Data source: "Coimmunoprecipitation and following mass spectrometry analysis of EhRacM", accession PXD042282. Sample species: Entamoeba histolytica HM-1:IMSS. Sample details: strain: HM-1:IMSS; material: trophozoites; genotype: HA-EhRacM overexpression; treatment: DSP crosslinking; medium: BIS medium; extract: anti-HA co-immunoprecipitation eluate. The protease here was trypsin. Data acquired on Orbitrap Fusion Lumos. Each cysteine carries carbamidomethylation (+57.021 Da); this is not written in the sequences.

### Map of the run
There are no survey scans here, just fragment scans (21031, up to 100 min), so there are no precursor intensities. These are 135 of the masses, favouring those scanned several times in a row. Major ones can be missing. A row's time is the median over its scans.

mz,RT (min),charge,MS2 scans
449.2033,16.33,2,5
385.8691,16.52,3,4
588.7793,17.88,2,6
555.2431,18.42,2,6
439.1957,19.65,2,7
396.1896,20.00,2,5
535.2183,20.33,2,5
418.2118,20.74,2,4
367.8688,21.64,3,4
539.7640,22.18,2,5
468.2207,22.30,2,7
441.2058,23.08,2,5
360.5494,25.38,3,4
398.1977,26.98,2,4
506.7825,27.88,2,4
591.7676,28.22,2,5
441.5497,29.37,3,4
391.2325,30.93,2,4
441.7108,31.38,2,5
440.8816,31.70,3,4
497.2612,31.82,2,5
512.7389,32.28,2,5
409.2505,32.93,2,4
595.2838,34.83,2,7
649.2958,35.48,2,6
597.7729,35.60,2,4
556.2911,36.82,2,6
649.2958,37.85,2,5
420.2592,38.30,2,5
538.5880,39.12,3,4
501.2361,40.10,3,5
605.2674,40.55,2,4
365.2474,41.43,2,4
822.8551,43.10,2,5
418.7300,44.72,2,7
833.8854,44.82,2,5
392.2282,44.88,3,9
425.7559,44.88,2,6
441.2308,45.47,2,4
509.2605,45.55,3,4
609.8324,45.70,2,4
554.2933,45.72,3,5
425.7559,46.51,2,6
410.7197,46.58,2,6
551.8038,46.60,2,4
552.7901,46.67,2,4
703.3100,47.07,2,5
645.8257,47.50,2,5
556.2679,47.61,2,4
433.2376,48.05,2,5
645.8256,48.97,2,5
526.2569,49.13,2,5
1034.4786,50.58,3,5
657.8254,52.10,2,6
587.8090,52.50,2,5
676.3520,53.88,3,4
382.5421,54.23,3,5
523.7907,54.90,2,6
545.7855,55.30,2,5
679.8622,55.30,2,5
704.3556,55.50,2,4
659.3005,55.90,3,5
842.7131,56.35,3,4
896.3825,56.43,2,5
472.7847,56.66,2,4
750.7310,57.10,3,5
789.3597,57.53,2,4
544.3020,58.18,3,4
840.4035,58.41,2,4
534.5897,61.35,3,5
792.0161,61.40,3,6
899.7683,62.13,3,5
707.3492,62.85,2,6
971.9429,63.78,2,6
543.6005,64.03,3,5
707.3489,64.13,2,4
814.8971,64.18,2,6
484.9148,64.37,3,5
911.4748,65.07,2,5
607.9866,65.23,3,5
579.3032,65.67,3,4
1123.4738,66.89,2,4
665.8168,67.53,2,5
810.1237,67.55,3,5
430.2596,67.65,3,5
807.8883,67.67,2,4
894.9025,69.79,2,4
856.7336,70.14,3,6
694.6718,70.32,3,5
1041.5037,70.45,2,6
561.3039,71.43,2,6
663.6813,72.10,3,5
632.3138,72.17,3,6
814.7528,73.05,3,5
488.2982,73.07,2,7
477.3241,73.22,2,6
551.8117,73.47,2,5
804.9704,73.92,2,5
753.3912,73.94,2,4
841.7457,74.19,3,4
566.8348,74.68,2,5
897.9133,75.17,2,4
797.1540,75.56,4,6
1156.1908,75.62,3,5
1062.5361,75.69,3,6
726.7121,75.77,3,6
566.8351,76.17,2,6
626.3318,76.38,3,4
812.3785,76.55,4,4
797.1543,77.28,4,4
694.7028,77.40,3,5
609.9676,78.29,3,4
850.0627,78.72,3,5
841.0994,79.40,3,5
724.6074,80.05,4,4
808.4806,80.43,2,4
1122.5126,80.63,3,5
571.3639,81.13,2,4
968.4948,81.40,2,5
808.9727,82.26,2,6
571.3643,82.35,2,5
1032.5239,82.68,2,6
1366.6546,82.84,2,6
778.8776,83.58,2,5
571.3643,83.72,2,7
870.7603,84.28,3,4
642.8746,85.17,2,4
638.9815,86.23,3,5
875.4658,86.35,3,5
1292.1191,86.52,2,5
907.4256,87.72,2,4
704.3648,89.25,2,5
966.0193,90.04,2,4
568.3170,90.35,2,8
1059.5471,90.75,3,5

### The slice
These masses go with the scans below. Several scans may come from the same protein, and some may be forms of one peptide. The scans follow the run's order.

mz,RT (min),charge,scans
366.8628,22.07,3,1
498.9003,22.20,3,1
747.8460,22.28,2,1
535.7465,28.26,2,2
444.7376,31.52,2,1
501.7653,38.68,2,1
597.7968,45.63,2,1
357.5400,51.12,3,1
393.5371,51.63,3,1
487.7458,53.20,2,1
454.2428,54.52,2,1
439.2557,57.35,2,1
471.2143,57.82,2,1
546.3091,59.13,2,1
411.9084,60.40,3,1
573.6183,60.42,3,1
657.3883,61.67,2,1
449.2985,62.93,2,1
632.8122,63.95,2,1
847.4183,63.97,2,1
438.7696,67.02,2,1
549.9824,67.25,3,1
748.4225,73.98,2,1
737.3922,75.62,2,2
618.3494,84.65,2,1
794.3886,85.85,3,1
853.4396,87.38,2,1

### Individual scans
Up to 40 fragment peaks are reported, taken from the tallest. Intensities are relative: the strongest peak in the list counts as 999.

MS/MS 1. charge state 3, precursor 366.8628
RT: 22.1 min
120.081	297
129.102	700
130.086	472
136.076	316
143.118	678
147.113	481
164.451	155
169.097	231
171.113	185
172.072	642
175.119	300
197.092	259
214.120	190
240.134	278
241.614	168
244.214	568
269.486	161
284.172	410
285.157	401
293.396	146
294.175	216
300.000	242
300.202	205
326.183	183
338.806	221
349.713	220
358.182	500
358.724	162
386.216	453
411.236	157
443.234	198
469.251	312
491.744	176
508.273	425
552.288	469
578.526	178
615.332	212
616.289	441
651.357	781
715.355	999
Match: VNGIVM(ox)NAHK - 0.99
From: Proteasome regulatory subunit, putative (EHI_054230, C4M6T7)
Fragment assignments: 715.355 is y6 | 651.357 is y6-CH4SO | 129.102 is y1-H2O | 358.182 is y6(2+) | 147.113 is y1 | 130.086 is y1-NH3 | 552.288 is y5-CH4SO | 616.289 is y5 | 284.172 is y2 | 285.157 is int(NGI) | 469.251 is y4 | 197.092 is b2-NH3 | 443.234 is y8(2+) | 214.120 is b2 | 326.183 is y6-CH4SO(2+) | 491.744 is y9-NH3(2+) | 411.236 is y8-CH4SO(2+)

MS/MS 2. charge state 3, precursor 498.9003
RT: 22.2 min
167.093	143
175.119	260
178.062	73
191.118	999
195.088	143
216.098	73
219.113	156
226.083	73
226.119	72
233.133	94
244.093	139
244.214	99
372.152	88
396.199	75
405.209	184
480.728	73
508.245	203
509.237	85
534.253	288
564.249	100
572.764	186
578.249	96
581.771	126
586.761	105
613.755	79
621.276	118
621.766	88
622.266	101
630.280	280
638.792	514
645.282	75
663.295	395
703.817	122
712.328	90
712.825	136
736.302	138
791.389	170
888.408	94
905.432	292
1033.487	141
Match: AFNEQNKEETER - 0.99
From: Proteasome regulatory subunit, putative (EHI_054230, C4M6T7)
Fragment assignments: 191.118 is a2 | 638.792 is y10(2+) | 663.295 is y5 | 905.432 is y7 | 534.253 is y4 | 630.280 is y10-NH3(2+) | 175.119 is y1 | 508.245 is y8-H2O(2+) | 572.764 is y9-H2O(2+) | 405.209 is y3 | 791.389 is y6 | 219.113 is b2 | 1033.487 is y8 | 244.093 is int(NE) | 712.825 is y11(2+) 13C | 581.771 is y9(2+) | 703.817 is y11-NH3(2+) | 888.408 is y7-NH3 | 712.328 is y11(2+) | 372.152 is int(NEQ) | 645.282 is y5-H2O | 396.199 is y6(2+) | 216.098 is int(NE-CO) | 226.083 is int(NE-H2O)

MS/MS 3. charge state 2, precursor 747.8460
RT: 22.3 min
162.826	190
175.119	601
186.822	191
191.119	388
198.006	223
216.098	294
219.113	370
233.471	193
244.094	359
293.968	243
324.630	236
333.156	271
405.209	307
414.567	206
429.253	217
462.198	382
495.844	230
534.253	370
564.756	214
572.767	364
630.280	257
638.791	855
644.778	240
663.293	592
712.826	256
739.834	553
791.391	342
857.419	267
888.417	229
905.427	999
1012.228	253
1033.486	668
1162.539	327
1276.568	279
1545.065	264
The same neutral mass as scan 2, at another charge and at about the same time. Recurring here: that scan's y1, y3, y4, y5, y6, y7, y8 and y10(2+).
Match: AFNEQNKEETER - 0.99
From: Proteasome regulatory subunit, putative (EHI_054230, C4M6T7)
Fragment assignments: 905.427 is y7 | 638.791 is y10(2+) | 1033.486 is y8 | 175.119 is y1 | 663.293 is y5 | 191.119 is a2 | 462.198 is b4 | 219.113 is b2 | 534.253 is y4 | 572.767 is y9-H2O(2+) | 244.094 is int(NE) | 791.391 is y6 | 1162.539 is y9 | 405.209 is y3 | 216.098 is int(NE-CO) | 1276.568 is y10 | 333.156 is b3 | 630.280 is y10-NH3(2+) | 888.417 is y7-NH3

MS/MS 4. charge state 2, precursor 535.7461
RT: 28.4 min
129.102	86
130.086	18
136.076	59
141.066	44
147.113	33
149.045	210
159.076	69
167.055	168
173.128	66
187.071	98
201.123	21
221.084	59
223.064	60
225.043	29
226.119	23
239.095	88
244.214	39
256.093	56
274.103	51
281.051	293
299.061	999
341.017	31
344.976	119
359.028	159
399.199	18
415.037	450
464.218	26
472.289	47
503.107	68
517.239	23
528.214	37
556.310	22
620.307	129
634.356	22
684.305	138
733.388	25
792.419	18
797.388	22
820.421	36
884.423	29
Match: GESLGVM(ox)M(ox)SK - 0.90
From: Leucine-rich repeat containing protein (EHI_164460, B1N3D5)
Fragment assignments: 684.305 is y6 | 620.307 is y6-CH4SO | 187.071 is b2 | 129.102 is y1-H2O | 159.076 is a2 | 256.093 is b3-H2O | 274.103 is b3 | 528.214 is y4 | 820.421 is y8-CH4SO | 147.113 is y1 | 884.423 is y8 | 464.218 is y4-CH4SO | 733.388 is y7-CH4SO | 797.388 is y7 | 399.199 is y7(2+) | 130.086 is y1-NH3

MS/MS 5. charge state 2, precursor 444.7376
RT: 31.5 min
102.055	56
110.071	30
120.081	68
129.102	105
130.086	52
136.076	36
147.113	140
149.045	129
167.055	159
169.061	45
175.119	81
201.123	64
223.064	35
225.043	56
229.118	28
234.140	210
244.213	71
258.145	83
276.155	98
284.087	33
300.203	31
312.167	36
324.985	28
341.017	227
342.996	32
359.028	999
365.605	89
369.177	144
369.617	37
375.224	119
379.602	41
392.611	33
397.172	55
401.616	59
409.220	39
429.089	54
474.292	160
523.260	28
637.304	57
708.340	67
Match: EGDIVVEK - 0.99
From: Proteasome regulatory subunit, putative (EHI_054230, C4M6T7)
Fragment assignments: 474.292 is y4 | 147.113 is y1 | 375.224 is y3 | 129.102 is y1-H2O | 276.155 is y2 | 258.145 is y2-H2O | 102.055 is a1 | 397.172 is b4-H2O | 130.086 is y1-NH3 | 169.061 is b2-H2O | 284.087 is b3-H2O

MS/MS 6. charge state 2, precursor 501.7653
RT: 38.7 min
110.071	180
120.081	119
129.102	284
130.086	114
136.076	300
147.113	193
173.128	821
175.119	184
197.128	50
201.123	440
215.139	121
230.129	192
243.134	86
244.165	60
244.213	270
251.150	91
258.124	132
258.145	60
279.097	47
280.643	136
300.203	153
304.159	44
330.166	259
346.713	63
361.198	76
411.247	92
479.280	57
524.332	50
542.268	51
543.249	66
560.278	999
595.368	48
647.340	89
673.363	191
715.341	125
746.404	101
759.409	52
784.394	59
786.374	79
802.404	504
Match: SIEIPSNSR - 0.99
From: Leucine-rich repeat containing protein (EHI_164460, B1N3D5)
Fragment assignments: 560.278 is y5 | 173.128 is a2 | 802.404 is y7 | 201.123 is b2 | 330.166 is b3 | 673.363 is y6 | 175.119 is y1 | 280.643 is y5(2+) | 215.139 is int(IE-CO) | 243.134 is int(IE) | 543.249 is y5-NH3 | 784.394 is y7-H2O | 542.268 is y5-H2O

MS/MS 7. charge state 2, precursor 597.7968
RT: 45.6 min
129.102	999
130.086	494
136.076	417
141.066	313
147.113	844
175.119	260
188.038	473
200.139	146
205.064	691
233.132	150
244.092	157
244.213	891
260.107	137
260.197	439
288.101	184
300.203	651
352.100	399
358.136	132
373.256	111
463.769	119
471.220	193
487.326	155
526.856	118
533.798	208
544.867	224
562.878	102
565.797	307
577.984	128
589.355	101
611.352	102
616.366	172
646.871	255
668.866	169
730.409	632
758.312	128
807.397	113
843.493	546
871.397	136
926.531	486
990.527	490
Match: GM(ox)M(ox)LNENIIK - 0.99
From: Leucine-rich repeat containing protein (EHI_164460, B1N3D5)
Fragment assignments: 129.102 is y1-H2O | 147.113 is y1 | 205.064 is b2 | 730.409 is y6 | 843.493 is y7 | 130.086 is y1-NH3 | 990.527 is y8 | 926.531 is y8-CH4SO | 260.197 is y2 | 352.100 is b3 | 141.066 is b2-CH4SO | 565.797 is precursor-CH4SO(2+) | 471.220 is int(LNEN) | 288.101 is b3-CH4SO | 616.366 is y5 | 487.326 is y4 | 871.397 is b8-CH4SO | 358.136 is int(NEN) | 758.312 is b7-CH4SO

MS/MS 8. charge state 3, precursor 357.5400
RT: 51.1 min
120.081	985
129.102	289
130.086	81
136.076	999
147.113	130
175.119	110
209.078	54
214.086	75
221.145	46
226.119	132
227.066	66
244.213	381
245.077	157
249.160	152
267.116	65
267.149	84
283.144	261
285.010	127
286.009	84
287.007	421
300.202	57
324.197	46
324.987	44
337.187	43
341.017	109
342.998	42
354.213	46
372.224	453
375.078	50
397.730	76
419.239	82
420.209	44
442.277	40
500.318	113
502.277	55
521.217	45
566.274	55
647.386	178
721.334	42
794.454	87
Match: IYFFKPQK - 0.99
From: Leucine-rich repeat containing protein (EHI_164460, B1N3D5)
Fragment assignments: 136.076 is Imm-Y | 120.081 is Imm-F | 372.224 is y3 | 129.102 is y1-H2O | 647.386 is y5 | 249.160 is a2 | 226.119 is int(PQ) | 147.113 is y1 | 500.318 is y4 | 794.454 is y6 | 130.086 is y1-NH3 | 397.730 is y6(2+) | 324.197 is y5(2+) | 354.213 is y3-H2O

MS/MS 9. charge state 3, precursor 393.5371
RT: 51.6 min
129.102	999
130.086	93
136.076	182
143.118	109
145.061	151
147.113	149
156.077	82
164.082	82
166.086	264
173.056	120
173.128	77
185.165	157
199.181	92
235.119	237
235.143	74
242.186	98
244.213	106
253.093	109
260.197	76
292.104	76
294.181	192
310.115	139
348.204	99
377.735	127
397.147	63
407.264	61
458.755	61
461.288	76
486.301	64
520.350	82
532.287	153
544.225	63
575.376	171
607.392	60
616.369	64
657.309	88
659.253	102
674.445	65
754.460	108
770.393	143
Match: GMM(ox)LNENIIK - 0.50; alternatively GM(ox)MLNENIIK - 0.30; alternatively NNYKHDFLK - 0.05
From: Leucine-rich repeat containing protein (EHI_164460, B1N3D5), if the peptide is right
Fragment assignments for the first candidate: 129.102 is y1-H2O | 147.113 is y1 | 242.186 is y2-H2O | 130.086 is y1-NH3 | 260.197 is y2 | 616.369 is y5

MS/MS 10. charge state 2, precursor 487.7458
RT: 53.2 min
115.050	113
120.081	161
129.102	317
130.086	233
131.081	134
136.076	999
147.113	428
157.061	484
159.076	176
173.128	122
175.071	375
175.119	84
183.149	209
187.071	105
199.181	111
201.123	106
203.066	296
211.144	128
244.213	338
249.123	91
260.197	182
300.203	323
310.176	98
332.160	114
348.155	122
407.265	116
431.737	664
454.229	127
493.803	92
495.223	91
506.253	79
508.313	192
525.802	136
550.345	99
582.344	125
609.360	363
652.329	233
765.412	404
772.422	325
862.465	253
Match: SDYTTFIK - 0.99
From: Proteasome regulatory subunit, putative (EHI_054230, C4M6T7)
Fragment assignments: 136.076 is Imm-Y | 147.113 is y1 | 175.071 is a2 | 609.360 is y5 | 772.422 is y6 | 129.102 is y1-H2O | 203.066 is b2 | 130.086 is y1-NH3 | 508.313 is y4 | 260.197 is y2 | 120.081 is Imm-F | 407.265 is y3 | 249.123 is int(TF)

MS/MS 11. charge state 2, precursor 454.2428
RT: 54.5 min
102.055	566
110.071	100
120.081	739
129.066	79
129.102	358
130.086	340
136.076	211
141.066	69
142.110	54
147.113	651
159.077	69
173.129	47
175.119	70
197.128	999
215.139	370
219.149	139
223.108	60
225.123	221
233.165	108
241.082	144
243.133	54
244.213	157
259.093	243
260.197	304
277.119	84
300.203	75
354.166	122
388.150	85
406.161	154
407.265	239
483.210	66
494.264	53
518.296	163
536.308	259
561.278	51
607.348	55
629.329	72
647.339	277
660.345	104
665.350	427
Match: ELEEFIK - 0.70; alternatively ELEEFLK - 0.30
From: Leucine-rich repeat containing protein (EHI_164460, B1N3D5)
Fragment assignments for the first candidate: 120.081 is Imm-F | 147.113 is y1 | 102.055 is a1 | 665.350 is y5 | 215.139 is a2 | 129.102 is y1-H2O | 130.086 is y1-NH3 | 260.197 is y2 | 647.339 is y5-H2O | 536.308 is y4 | 259.093 is int(EE) | 407.265 is y3 | 225.123 is b2-H2O | 518.296 is y4-H2O | 406.161 is int(EEF) | 241.082 is int(EE-H2O) | 354.166 is b3-H2O | 388.150 is int(EEF-H2O) | 277.119 is int(EF) | 483.210 is b4-H2O | 243.133 is b2

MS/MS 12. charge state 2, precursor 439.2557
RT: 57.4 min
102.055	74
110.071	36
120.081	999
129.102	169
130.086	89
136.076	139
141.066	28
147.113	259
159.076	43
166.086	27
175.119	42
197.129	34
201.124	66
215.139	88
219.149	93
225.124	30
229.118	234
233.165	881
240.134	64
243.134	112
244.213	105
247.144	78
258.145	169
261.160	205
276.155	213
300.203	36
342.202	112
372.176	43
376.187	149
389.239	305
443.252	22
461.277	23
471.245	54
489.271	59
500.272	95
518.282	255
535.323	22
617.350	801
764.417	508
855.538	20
Match: LFVELEK - 0.99
From: Proteasome regulatory subunit, putative (EHI_054230, C4M6T7)
Fragment assignments: 120.081 is Imm-F | 233.165 is a2 | 617.350 is y5 | 764.417 is y6 | 389.239 is y3 | 147.113 is y1 | 518.282 is y4 | 229.118 is int(VE) | 276.155 is y2 | 261.160 is b2 | 258.145 is y2-H2O | 129.102 is y1-H2O | 376.187 is int(FVE) | 243.134 is int(EL) | 342.202 is int(VEL) | 500.272 is y4-H2O | 219.149 is int(FV-CO) | 130.086 is y1-NH3 | 215.139 is int(EL-CO) | 247.144 is int(FV) | 102.055 is Imm-E | 201.124 is int(VE-CO) | 489.271 is b4 | 471.245 is int(VELE) | 372.176 is int(ELE) | 225.124 is int(EL-H2O) | 461.277 is a4

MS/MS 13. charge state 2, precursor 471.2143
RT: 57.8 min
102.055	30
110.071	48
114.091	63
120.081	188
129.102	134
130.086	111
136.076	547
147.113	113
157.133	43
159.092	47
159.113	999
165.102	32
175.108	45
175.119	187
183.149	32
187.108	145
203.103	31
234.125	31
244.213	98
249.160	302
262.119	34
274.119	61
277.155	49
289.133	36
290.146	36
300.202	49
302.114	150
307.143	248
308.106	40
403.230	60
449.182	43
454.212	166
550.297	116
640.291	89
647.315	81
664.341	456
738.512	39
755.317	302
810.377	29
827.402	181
Match: SVDWFCK - 0.99
From: Proteasome regulatory subunit, putative (EHI_054230, C4M6T7)
Fragment assignments: 159.113 is a2 | 755.317 is y5 | 307.143 is y2 | 120.081 is Imm-F | 454.212 is y3 | 302.114 is int(DW) | 187.108 is b2 | 129.102 is y1-H2O | 147.113 is y1 | 130.086 is y1-NH3 | 640.291 is y4 | 274.119 is int(DW-CO) | 159.092 is Imm-W | 449.182 is int(DWF) | 308.106 is int(FC) | 289.133 is y2-H2O
Likely co-fragmented peptide: LYNFIDR [z=2] - 175.119 is y1 | 277.155 is b2 | 290.146 is y2 | 403.230 is y3 | 550.297 is y4 | 664.341 is y5 | 827.402 is y6

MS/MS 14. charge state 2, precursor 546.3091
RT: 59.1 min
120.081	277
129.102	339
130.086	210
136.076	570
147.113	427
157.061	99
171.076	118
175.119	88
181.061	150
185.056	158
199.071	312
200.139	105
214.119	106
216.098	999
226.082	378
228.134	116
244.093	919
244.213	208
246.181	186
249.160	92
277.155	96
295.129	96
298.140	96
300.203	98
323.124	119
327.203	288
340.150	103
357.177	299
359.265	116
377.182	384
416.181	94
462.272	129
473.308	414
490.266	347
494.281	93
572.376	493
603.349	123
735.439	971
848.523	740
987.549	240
Match: NELYVNLVK - 0.99
From: Proteasome regulatory subunit, putative (EHI_054230, C4M6T7)
Fragment assignments: 216.098 is a2 | 735.439 is y6 | 244.093 is b2 | 848.523 is y7 | 136.076 is Imm-Y | 572.376 is y5 | 147.113 is y1 | 473.308 is y4 | 377.182 is int(YVN) | 226.082 is b2-H2O | 490.266 is int(LYVN) | 129.102 is y1-H2O | 357.177 is b3 | 327.203 is int(VNL) | 130.086 is y1-NH3 | 246.181 is y2 | 359.265 is y3 | 228.134 is int(NL) | 214.119 is int(VN) | 200.139 is int(NL-CO) | 340.150 is b3-NH3 | 277.155 is int(LY) | 249.160 is int(LY-CO)

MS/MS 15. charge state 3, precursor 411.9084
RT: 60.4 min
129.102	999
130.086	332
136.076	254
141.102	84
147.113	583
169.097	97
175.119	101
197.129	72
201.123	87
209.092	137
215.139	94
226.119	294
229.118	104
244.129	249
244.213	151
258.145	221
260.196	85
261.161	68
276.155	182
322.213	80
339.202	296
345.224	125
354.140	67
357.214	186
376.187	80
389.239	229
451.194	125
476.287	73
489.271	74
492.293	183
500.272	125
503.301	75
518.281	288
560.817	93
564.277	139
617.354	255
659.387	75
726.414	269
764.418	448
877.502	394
Relative to scan 12, this peptide measures about 356.21 Da heavier. Shared peaks include that scan's y1, y2, y3, y4 and y6.
Match: IDKLFVELEK - 0.99
From: Proteasome regulatory subunit, putative (EHI_054230, C4M6T7)
Fragment assignments: 129.102 is y1-H2O | 147.113 is y1 | 764.418 is y6 | 877.502 is y7 | 130.086 is y1-NH3 | 339.202 is b3-H2O | 518.281 is y4 | 617.354 is precursor(2+) | 244.129 is int(DK) | 389.239 is y3 | 258.145 is y2-H2O | 357.214 is b3 | 276.155 is y2 | 500.272 is y4-H2O | 229.118 is b2 | 560.817 is y9(2+) | 201.123 is a2 | 376.187 is int(FVE) | 503.301 is y8(2+) | 489.271 is int(LFVE) | 261.161 is int(LF)

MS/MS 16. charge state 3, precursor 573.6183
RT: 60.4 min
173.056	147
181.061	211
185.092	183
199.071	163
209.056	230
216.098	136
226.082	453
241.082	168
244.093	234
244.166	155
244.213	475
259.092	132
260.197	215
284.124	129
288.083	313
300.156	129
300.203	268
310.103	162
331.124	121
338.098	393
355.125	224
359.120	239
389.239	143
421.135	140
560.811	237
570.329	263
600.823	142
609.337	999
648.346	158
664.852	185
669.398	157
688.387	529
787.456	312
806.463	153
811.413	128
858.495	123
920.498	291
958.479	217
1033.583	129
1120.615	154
Match: ENEEPSINHVYFLK - 0.99
From: Leucine-rich repeat containing protein (EHI_164460, B1N3D5)
Fragment assignments: 609.337 is y10(2+) | 226.082 is b2-H2O | 920.498 is y7 | 570.329 is y4 | 560.811 is y9(2+) | 244.093 is b2 | 355.125 is b3-H2O | 260.197 is y2 | 664.852 is y11-H2O(2+) | 185.092 is int(PS) | 241.082 is int(EE-H2O) | 648.346 is int(PSINHV) | 669.398 is y5 | 1120.615 is y9 | 806.463 is y6 | 600.823 is y10-NH3(2+) | 216.098 is a2 | 259.092 is int(EE) | 1033.583 is y8

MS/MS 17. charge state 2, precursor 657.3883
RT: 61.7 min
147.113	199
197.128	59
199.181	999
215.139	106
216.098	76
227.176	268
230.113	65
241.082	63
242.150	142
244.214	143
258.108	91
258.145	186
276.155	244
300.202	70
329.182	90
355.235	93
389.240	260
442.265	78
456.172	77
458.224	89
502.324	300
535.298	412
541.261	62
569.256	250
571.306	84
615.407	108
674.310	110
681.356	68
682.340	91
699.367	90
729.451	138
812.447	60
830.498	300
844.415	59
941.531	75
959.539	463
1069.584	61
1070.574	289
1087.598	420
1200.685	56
Match: LLQETNILIEK - 0.99
From: Proteasome regulatory subunit, putative (EHI_054230, C4M6T7)
Fragment assignments: 199.181 is a2 | 959.539 is y8 | 1087.598 is y9 | 535.298 is y9-H2O(2+) | 502.324 is y4 | 830.498 is y7 | 1070.574 is y9-NH3 | 227.176 is b2 | 389.240 is y3 | 276.155 is y2 | 147.113 is y1 | 258.145 is y2-H2O | 242.150 is int(LQ) | 729.451 is y6 | 615.407 is y5 | 355.235 is b3 | 682.340 is b6-NH3 | 258.108 is int(QE) | 329.182 is int(TNI) | 699.367 is b6 | 458.224 is int(ETNI) | 442.265 is int(TNIL) | 216.098 is int(TN) | 941.531 is y8-H2O | 681.356 is b6-H2O | 230.113 is int(QE-CO) | 1069.584 is y9-H2O | 812.447 is b7 | 1200.685 is y10

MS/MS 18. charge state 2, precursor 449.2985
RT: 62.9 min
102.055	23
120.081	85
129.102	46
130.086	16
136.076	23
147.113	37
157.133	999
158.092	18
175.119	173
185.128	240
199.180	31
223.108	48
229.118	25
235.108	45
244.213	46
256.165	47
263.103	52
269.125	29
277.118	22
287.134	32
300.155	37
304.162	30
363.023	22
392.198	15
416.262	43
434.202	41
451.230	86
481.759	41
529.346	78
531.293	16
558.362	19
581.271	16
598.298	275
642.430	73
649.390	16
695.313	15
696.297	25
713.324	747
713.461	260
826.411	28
Match: AIALLLQR - 0.99
From: Leucine-rich repeat containing protein (EHI_164460, B1N3D5)
Fragment assignments: 157.133 is a2 | 713.461 is y6 | 185.128 is b2 | 175.119 is y1 | 529.346 is y4 | 642.430 is y5 | 256.165 is b3 | 416.262 is y3 | 158.092 is y1-NH3
Likely co-fragmented peptide: AIDFFER [z=2] - 300.155 is b3 | 304.162 is y2 | 451.230 is y3 | 598.298 is y4 | 713.324 is y5 | 826.411 is y6

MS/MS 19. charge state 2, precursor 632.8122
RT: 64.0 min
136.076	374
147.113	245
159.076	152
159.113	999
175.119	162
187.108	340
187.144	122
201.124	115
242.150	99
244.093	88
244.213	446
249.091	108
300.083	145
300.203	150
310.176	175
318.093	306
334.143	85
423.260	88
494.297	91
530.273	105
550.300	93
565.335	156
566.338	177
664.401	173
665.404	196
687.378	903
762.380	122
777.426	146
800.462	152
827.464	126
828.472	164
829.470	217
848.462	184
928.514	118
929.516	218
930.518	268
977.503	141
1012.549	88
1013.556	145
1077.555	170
Match: TGEEANLDIFR - 0.90
From: Nuclear pore protein, putative (EHI_183510, C4M730)
Fragment assignments: 848.462 is y7 | 175.119 is y1 | 159.076 is b2 | 777.426 is y6 | 977.503 is y8 | 550.300 is y4
Likely co-fragmented peptide: SVM(ox)TYVAALYK [z=2] - 147.113 is y1 | 187.108 is b2 | 310.176 is y2 | 334.143 is b3 | 423.260 is y3 | 494.297 is y4 | 565.335 is y5 | 664.401 is y6 | 827.464 is y7 | 928.514 is y8

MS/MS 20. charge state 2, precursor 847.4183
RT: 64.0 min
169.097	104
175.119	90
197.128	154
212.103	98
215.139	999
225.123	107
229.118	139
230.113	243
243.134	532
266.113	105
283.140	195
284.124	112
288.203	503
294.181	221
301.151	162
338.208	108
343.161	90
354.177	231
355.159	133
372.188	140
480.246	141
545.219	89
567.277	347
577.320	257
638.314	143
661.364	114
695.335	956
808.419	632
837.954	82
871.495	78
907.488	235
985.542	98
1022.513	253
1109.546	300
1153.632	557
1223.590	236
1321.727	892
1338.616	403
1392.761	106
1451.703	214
Match: EILDNSDVIGASGEFK - 0.99
From: Proteasome regulatory subunit, putative (EHI_054230, C4M6T7)
Fragment assignments: 215.139 is a2 | 695.335 is y7 | 808.419 is y8 | 243.134 is b2 | 1338.616 is y13 | 567.277 is y5 | 1109.546 is y11 | 1022.513 is y10 | 1223.590 is y12 | 907.488 is y9 | 294.181 is y2 | 1451.703 is y14 | 638.314 is y6 | 480.246 is y4 | 229.118 is int(LD) | 338.208 is b3-H2O | 225.123 is b2-H2O | 343.161 is int(LDN)
Likely co-fragmented peptide: QTAAPAPANGNLLADIR [z=2] - 175.119 is y1 | 230.113 is b2 | 288.203 is y2 | 301.151 is b3 | 372.188 is b4 | 871.495 is y8 | 985.542 is y9 | 1153.632 is y11 | 1321.727 is y13 | 1392.761 is y14

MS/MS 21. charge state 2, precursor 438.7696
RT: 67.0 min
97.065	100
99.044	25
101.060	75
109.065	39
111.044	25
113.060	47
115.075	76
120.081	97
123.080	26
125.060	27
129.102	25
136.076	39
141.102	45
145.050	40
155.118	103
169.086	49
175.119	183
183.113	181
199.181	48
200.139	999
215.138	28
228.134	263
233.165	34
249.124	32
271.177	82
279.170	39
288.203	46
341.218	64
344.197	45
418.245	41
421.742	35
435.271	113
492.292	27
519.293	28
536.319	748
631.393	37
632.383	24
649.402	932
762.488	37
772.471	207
Match: NLITFIR - 0.99
From: Leucine-rich repeat containing protein (EHI_164460, B1N3D5)
Fragment assignments: 200.139 is a2 | 649.402 is y5 | 536.319 is y4 | 228.134 is b2 | 175.119 is y1 | 435.271 is y3 | 120.081 is Imm-F | 271.177 is y2-NH3 | 341.218 is b3 | 288.203 is y2 | 418.245 is y3-NH3 | 631.393 is y5-H2O | 762.488 is y6 | 249.124 is int(TF) | 215.138 is int(IT) | 519.293 is y4-NH3 | 632.383 is y5-NH3

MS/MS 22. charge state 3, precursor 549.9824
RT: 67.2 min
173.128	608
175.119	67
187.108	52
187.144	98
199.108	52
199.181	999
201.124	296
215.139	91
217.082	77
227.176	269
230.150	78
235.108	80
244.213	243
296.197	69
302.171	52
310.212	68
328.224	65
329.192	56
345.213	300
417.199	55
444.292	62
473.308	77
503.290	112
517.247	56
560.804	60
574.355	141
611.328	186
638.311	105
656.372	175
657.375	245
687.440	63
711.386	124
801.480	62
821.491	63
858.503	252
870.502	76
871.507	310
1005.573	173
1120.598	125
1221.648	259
Match: IISITDFGNITKPTK - 0.99
From: Leucine-rich repeat containing protein (EHI_164460, B1N3D5)
Fragment assignments: 199.181 is a2 | 173.128 is int(IS-CO) | 345.213 is y3 | 201.124 is int(IS) | 227.176 is b2 | 1221.648 is y11 | 858.503 is y8 | 611.328 is y11(2+) | 1005.573 is y9 | 574.355 is y5 | 1120.598 is y10 | 711.386 is y13(2+) | 503.290 is y9(2+) | 187.144 is int(IT-CO) | 215.139 is int(IT) | 230.150 is y2-H2O | 473.308 is y4 | 217.082 is int(TD) | 296.197 is b3-H2O | 687.440 is y6 | 801.480 is y7 | 560.804 is y10(2+) | 417.199 is int(SITD) | 199.108 is int(PT) | 302.171 is int(SIT)
Likely co-fragmented peptide: LITLPDGVIR [z=2] - 175.119 is y1 | 328.224 is b3 | 444.292 is y4 | 656.372 is y6 | 870.502 is y8

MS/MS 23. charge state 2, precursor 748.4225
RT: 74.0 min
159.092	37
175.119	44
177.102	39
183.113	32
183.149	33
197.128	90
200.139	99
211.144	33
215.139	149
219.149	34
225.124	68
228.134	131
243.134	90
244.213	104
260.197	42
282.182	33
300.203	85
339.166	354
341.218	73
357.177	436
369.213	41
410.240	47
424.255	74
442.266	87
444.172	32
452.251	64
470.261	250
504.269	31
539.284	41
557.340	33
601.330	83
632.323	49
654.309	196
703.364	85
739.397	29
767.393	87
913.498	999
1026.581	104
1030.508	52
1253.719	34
Match: EINLIPLAQEDIK - 0.99
From: Nuclear pore protein, putative (EHI_183510, C4M730)
Fragment assignments: 913.498 is y8 | 357.177 is b3 | 339.166 is b3-H2O | 470.261 is b4 | 654.309 is int(PLAQED) | 215.139 is a2 | 228.134 is int(IN) | 1026.581 is y9 | 200.139 is int(IN-CO) | 243.134 is b2 | 442.266 is a4 | 703.364 is y6 | 341.218 is int(INL) | 225.124 is b2-H2O | 452.251 is b4-H2O | 632.323 is y5 | 410.240 is int(PLAQ) | 260.197 is y2 | 539.284 is int(PLAQE) | 1253.719 is y11 | 183.149 is int(IP-CO) | 282.182 is int(PLA) | 211.144 is int(IP) | 444.172 is int(AQED) | 504.269 is y4

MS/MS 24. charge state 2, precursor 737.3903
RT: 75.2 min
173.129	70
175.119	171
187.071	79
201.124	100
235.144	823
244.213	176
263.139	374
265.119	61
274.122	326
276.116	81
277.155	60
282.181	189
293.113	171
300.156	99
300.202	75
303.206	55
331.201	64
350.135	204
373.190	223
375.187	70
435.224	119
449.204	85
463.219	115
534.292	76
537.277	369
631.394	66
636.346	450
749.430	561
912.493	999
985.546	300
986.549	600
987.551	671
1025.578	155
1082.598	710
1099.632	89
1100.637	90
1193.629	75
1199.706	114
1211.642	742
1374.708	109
Match: VYEGLYLVTFNR - 0.99
From: Proteasome regulatory subunit, putative (EHI_054230, C4M6T7)
Fragment assignments: 912.493 is y7 | 235.144 is a2 | 1211.642 is y10 | 1082.598 is y9 | 749.430 is y6 | 636.346 is y5 | 263.139 is b2 | 537.277 is y4 | 350.135 is int(YEG) | 293.113 is int(YE) | 175.119 is y1 | 1025.578 is y8 | 463.219 is int(YEGL) | 1374.708 is y11 | 201.124 is int(VT) | 300.156 is int(EGL) | 449.204 is b4 | 187.071 is int(EG) | 1193.629 is y10-H2O | 173.129 is int(VT-CO) | 265.119 is int(YE-CO) | 277.155 is int(LY)

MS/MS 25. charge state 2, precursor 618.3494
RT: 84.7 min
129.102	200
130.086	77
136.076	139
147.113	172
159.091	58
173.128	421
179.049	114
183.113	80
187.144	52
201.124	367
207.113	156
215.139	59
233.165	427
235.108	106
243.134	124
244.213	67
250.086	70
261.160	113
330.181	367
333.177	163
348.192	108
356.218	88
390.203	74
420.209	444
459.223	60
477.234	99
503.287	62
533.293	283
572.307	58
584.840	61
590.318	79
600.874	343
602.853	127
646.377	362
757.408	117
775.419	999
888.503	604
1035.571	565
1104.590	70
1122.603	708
Match: ISFIELLSGEK - 0.99
From: Nuclear pore protein, putative (EHI_183510, C4M730)
Fragment assignments: 775.419 is y7 | 1122.603 is y10 | 888.503 is y8 | 1035.571 is y9 | 420.209 is y4 | 233.165 is int(FI-CO) | 173.128 is a2 | 201.124 is b2 | 330.181 is b3-H2O | 646.377 is y6 | 533.293 is y5 | 129.102 is y1-H2O | 147.113 is y1 | 333.177 is y3 | 207.113 is int(SF-CO) | 243.134 is int(IE) | 757.408 is y7-H2O | 261.160 is int(FI) | 348.192 is b3 | 235.108 is int(SF) | 477.234 is int(SFIE) | 356.218 is int(IEL) | 183.113 is b2-H2O | 590.318 is b5 | 130.086 is y1-NH3 | 390.203 is int(FIE) | 1104.590 is y10-H2O | 503.287 is int(FIEL) | 215.139 is int(IE-CO) | 572.307 is b5-H2O

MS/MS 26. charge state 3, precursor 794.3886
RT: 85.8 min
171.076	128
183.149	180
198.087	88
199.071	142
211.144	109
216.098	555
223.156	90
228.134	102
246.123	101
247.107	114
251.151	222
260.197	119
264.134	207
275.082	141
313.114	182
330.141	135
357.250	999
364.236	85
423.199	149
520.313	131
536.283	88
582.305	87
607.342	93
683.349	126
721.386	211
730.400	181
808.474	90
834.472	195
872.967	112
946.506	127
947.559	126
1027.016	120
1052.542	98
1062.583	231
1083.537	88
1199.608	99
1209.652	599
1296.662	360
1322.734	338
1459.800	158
Match: TNNCFGDIHIFDIINSYPLK - 0.99
From: Leucine-rich repeat containing protein (EHI_164460, B1N3D5)
Fragment assignments: 357.250 is y3 | 1209.652 is y10 | 216.098 is b2 | 1322.734 is y11 | 1062.583 is y9 | 251.151 is int(IH) | 721.386 is y6 | 834.472 is y7 | 313.114 is b3-NH3 | 730.400 is y12(2+) | 183.149 is int(PL-CO) | 1459.800 is y12 | 423.199 is int(GDIH) | 199.071 is b2-NH3 | 275.082 is int(NC) | 330.141 is b3 | 520.313 is y4 | 946.506 is y16(2+) | 947.559 is y8 | 260.197 is y2 | 872.967 is y15(2+) | 211.144 is int(PL) | 228.134 is int(IN) | 607.342 is y5 | 223.156 is int(IH-CO) | 1083.537 is y18(2+) | 198.087 is b2-H2O | 364.236 is int(IHI)

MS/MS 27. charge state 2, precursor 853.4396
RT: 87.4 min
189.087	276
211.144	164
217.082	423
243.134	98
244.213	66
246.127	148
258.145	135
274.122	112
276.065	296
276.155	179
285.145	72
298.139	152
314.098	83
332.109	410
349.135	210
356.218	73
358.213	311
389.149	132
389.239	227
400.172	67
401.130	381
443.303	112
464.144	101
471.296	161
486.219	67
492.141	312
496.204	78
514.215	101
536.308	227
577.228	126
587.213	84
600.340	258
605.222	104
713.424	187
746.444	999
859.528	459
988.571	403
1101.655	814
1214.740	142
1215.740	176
Match: SEDCILELPLFIEK - 0.99
From: Leucine-rich repeat containing protein (EHI_164460, B1N3D5)
Fragment assignments: 746.444 is y6 | 1101.655 is y9 | 859.528 is y7 | 217.082 is b2 | 332.109 is b3 | 988.571 is y8 | 492.141 is b4 | 358.213 is int(PLF) | 276.065 is int(DC) | 189.087 is a2 | 600.340 is int(PLFIE) | 536.308 is y4 | 389.239 is y3 | 276.155 is y2 | 1215.740 is y10 13C | 211.144 is int(LP) | 471.296 is int(LPLF) | 246.127 is int(CI-CO) | 1214.740 is y10 | 258.145 is y2-H2O | 389.149 is int(DCI) | 577.228 is a5 | 274.122 is int(CI) | 605.222 is b5 | 464.144 is a4 | 243.134 is int(LE) | 587.213 is b5-H2O | 314.098 is b3-H2O | 356.218 is int(ILE)

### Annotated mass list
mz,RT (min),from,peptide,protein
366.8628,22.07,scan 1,VNGIVM(ox)NAHK,"Proteasome regulatory subunit, putative (C4M6T7)"
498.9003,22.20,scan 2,AFNEQNKEETER,"Proteasome regulatory subunit, putative (C4M6T7)"
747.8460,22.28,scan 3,AFNEQNKEETER,"Proteasome regulatory subunit, putative (C4M6T7)"
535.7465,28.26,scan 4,GESLGVM(ox)M(ox)SK,Leucine-rich repeat containing protein (B1N3D5)
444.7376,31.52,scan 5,EGDIVVEK,"Proteasome regulatory subunit, putative (C4M6T7)"
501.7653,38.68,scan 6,SIEIPSNSR,Leucine-rich repeat containing protein (B1N3D5)
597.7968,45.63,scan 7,GM(ox)M(ox)LNENIIK,Leucine-rich repeat containing protein (B1N3D5)
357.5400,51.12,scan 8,IYFFKPQK,Leucine-rich repeat containing protein (B1N3D5)
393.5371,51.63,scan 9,GMM(ox)LNENIIK (only a guess),"Leucine-rich repeat containing protein (B1N3D5), if the peptide is right"
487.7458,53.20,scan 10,SDYTTFIK,"Proteasome regulatory subunit, putative (C4M6T7)"
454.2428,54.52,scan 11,ELEEFIK (I or L uncertain),Leucine-rich repeat containing protein (B1N3D5)
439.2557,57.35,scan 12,LFVELEK,"Proteasome regulatory subunit, putative (C4M6T7)"
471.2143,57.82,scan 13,SVDWFCK,"Proteasome regulatory subunit, putative (C4M6T7)"
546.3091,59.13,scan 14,NELYVNLVK,"Proteasome regulatory subunit, putative (C4M6T7)"
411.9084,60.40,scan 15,IDKLFVELEK,"Proteasome regulatory subunit, putative (C4M6T7)"
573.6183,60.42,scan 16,ENEEPSINHVYFLK,Leucine-rich repeat containing protein (B1N3D5)
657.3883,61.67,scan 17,LLQETNILIEK,"Proteasome regulatory subunit, putative (C4M6T7)"
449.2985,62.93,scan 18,AIALLLQR,Leucine-rich repeat containing protein (B1N3D5)
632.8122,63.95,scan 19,TGEEANLDIFR,"Nuclear pore protein, putative (C4M730)"
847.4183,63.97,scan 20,EILDNSDVIGASGEFK,"Proteasome regulatory subunit, putative (C4M6T7)"
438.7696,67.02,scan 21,NLITFIR,Leucine-rich repeat containing protein (B1N3D5)
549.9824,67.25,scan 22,IISITDFGNITKPTK,Leucine-rich repeat containing protein (B1N3D5)
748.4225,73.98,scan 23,EINLIPLAQEDIK,"Nuclear pore protein, putative (C4M730)"
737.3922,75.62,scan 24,VYEGLYLVTFNR,"Proteasome regulatory subunit, putative (C4M6T7)"
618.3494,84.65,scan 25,ISFIELLSGEK,"Nuclear pore protein, putative (C4M730)"
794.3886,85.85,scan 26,TNNCFGDIHIFDIINSYPLK,Leucine-rich repeat containing protein (B1N3D5)
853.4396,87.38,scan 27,SEDCILELPLFIEK,Leucine-rich repeat containing protein (B1N3D5)

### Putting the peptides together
- Scans 1, 2, 3, 5, 10, 12, 13, 14, 15, 17, 20 and 24: 11 peptides of Proteasome regulatory subunit, putative (EHI_054230, C4M6T7). These scans cover residues 25-57, 69-80, 127-142, 154-161, 179-185, 238-247 and 251-267 of its 276 residues.
- Scans 4, 6, 7, 8, 11, 16, 18, 21, 22, 26 and 27: 11 peptides of Leucine-rich repeat containing protein (EHI_164460, B1N3D5). These scans cover residues 53-60, 75-83, 127-141, 162-175, 233-240, 283-292, 316-325, 338-351, 512-525 and 657-676 of its 725 residues. Scan 9 may belong here too.
- Scans 19, 23 and 25: 3 peptides of Nuclear pore protein, putative (EHI_183510, C4M730). These scans cover residues 1022-1034, 1076-1086 and 1574-1584 of its 1701 residues.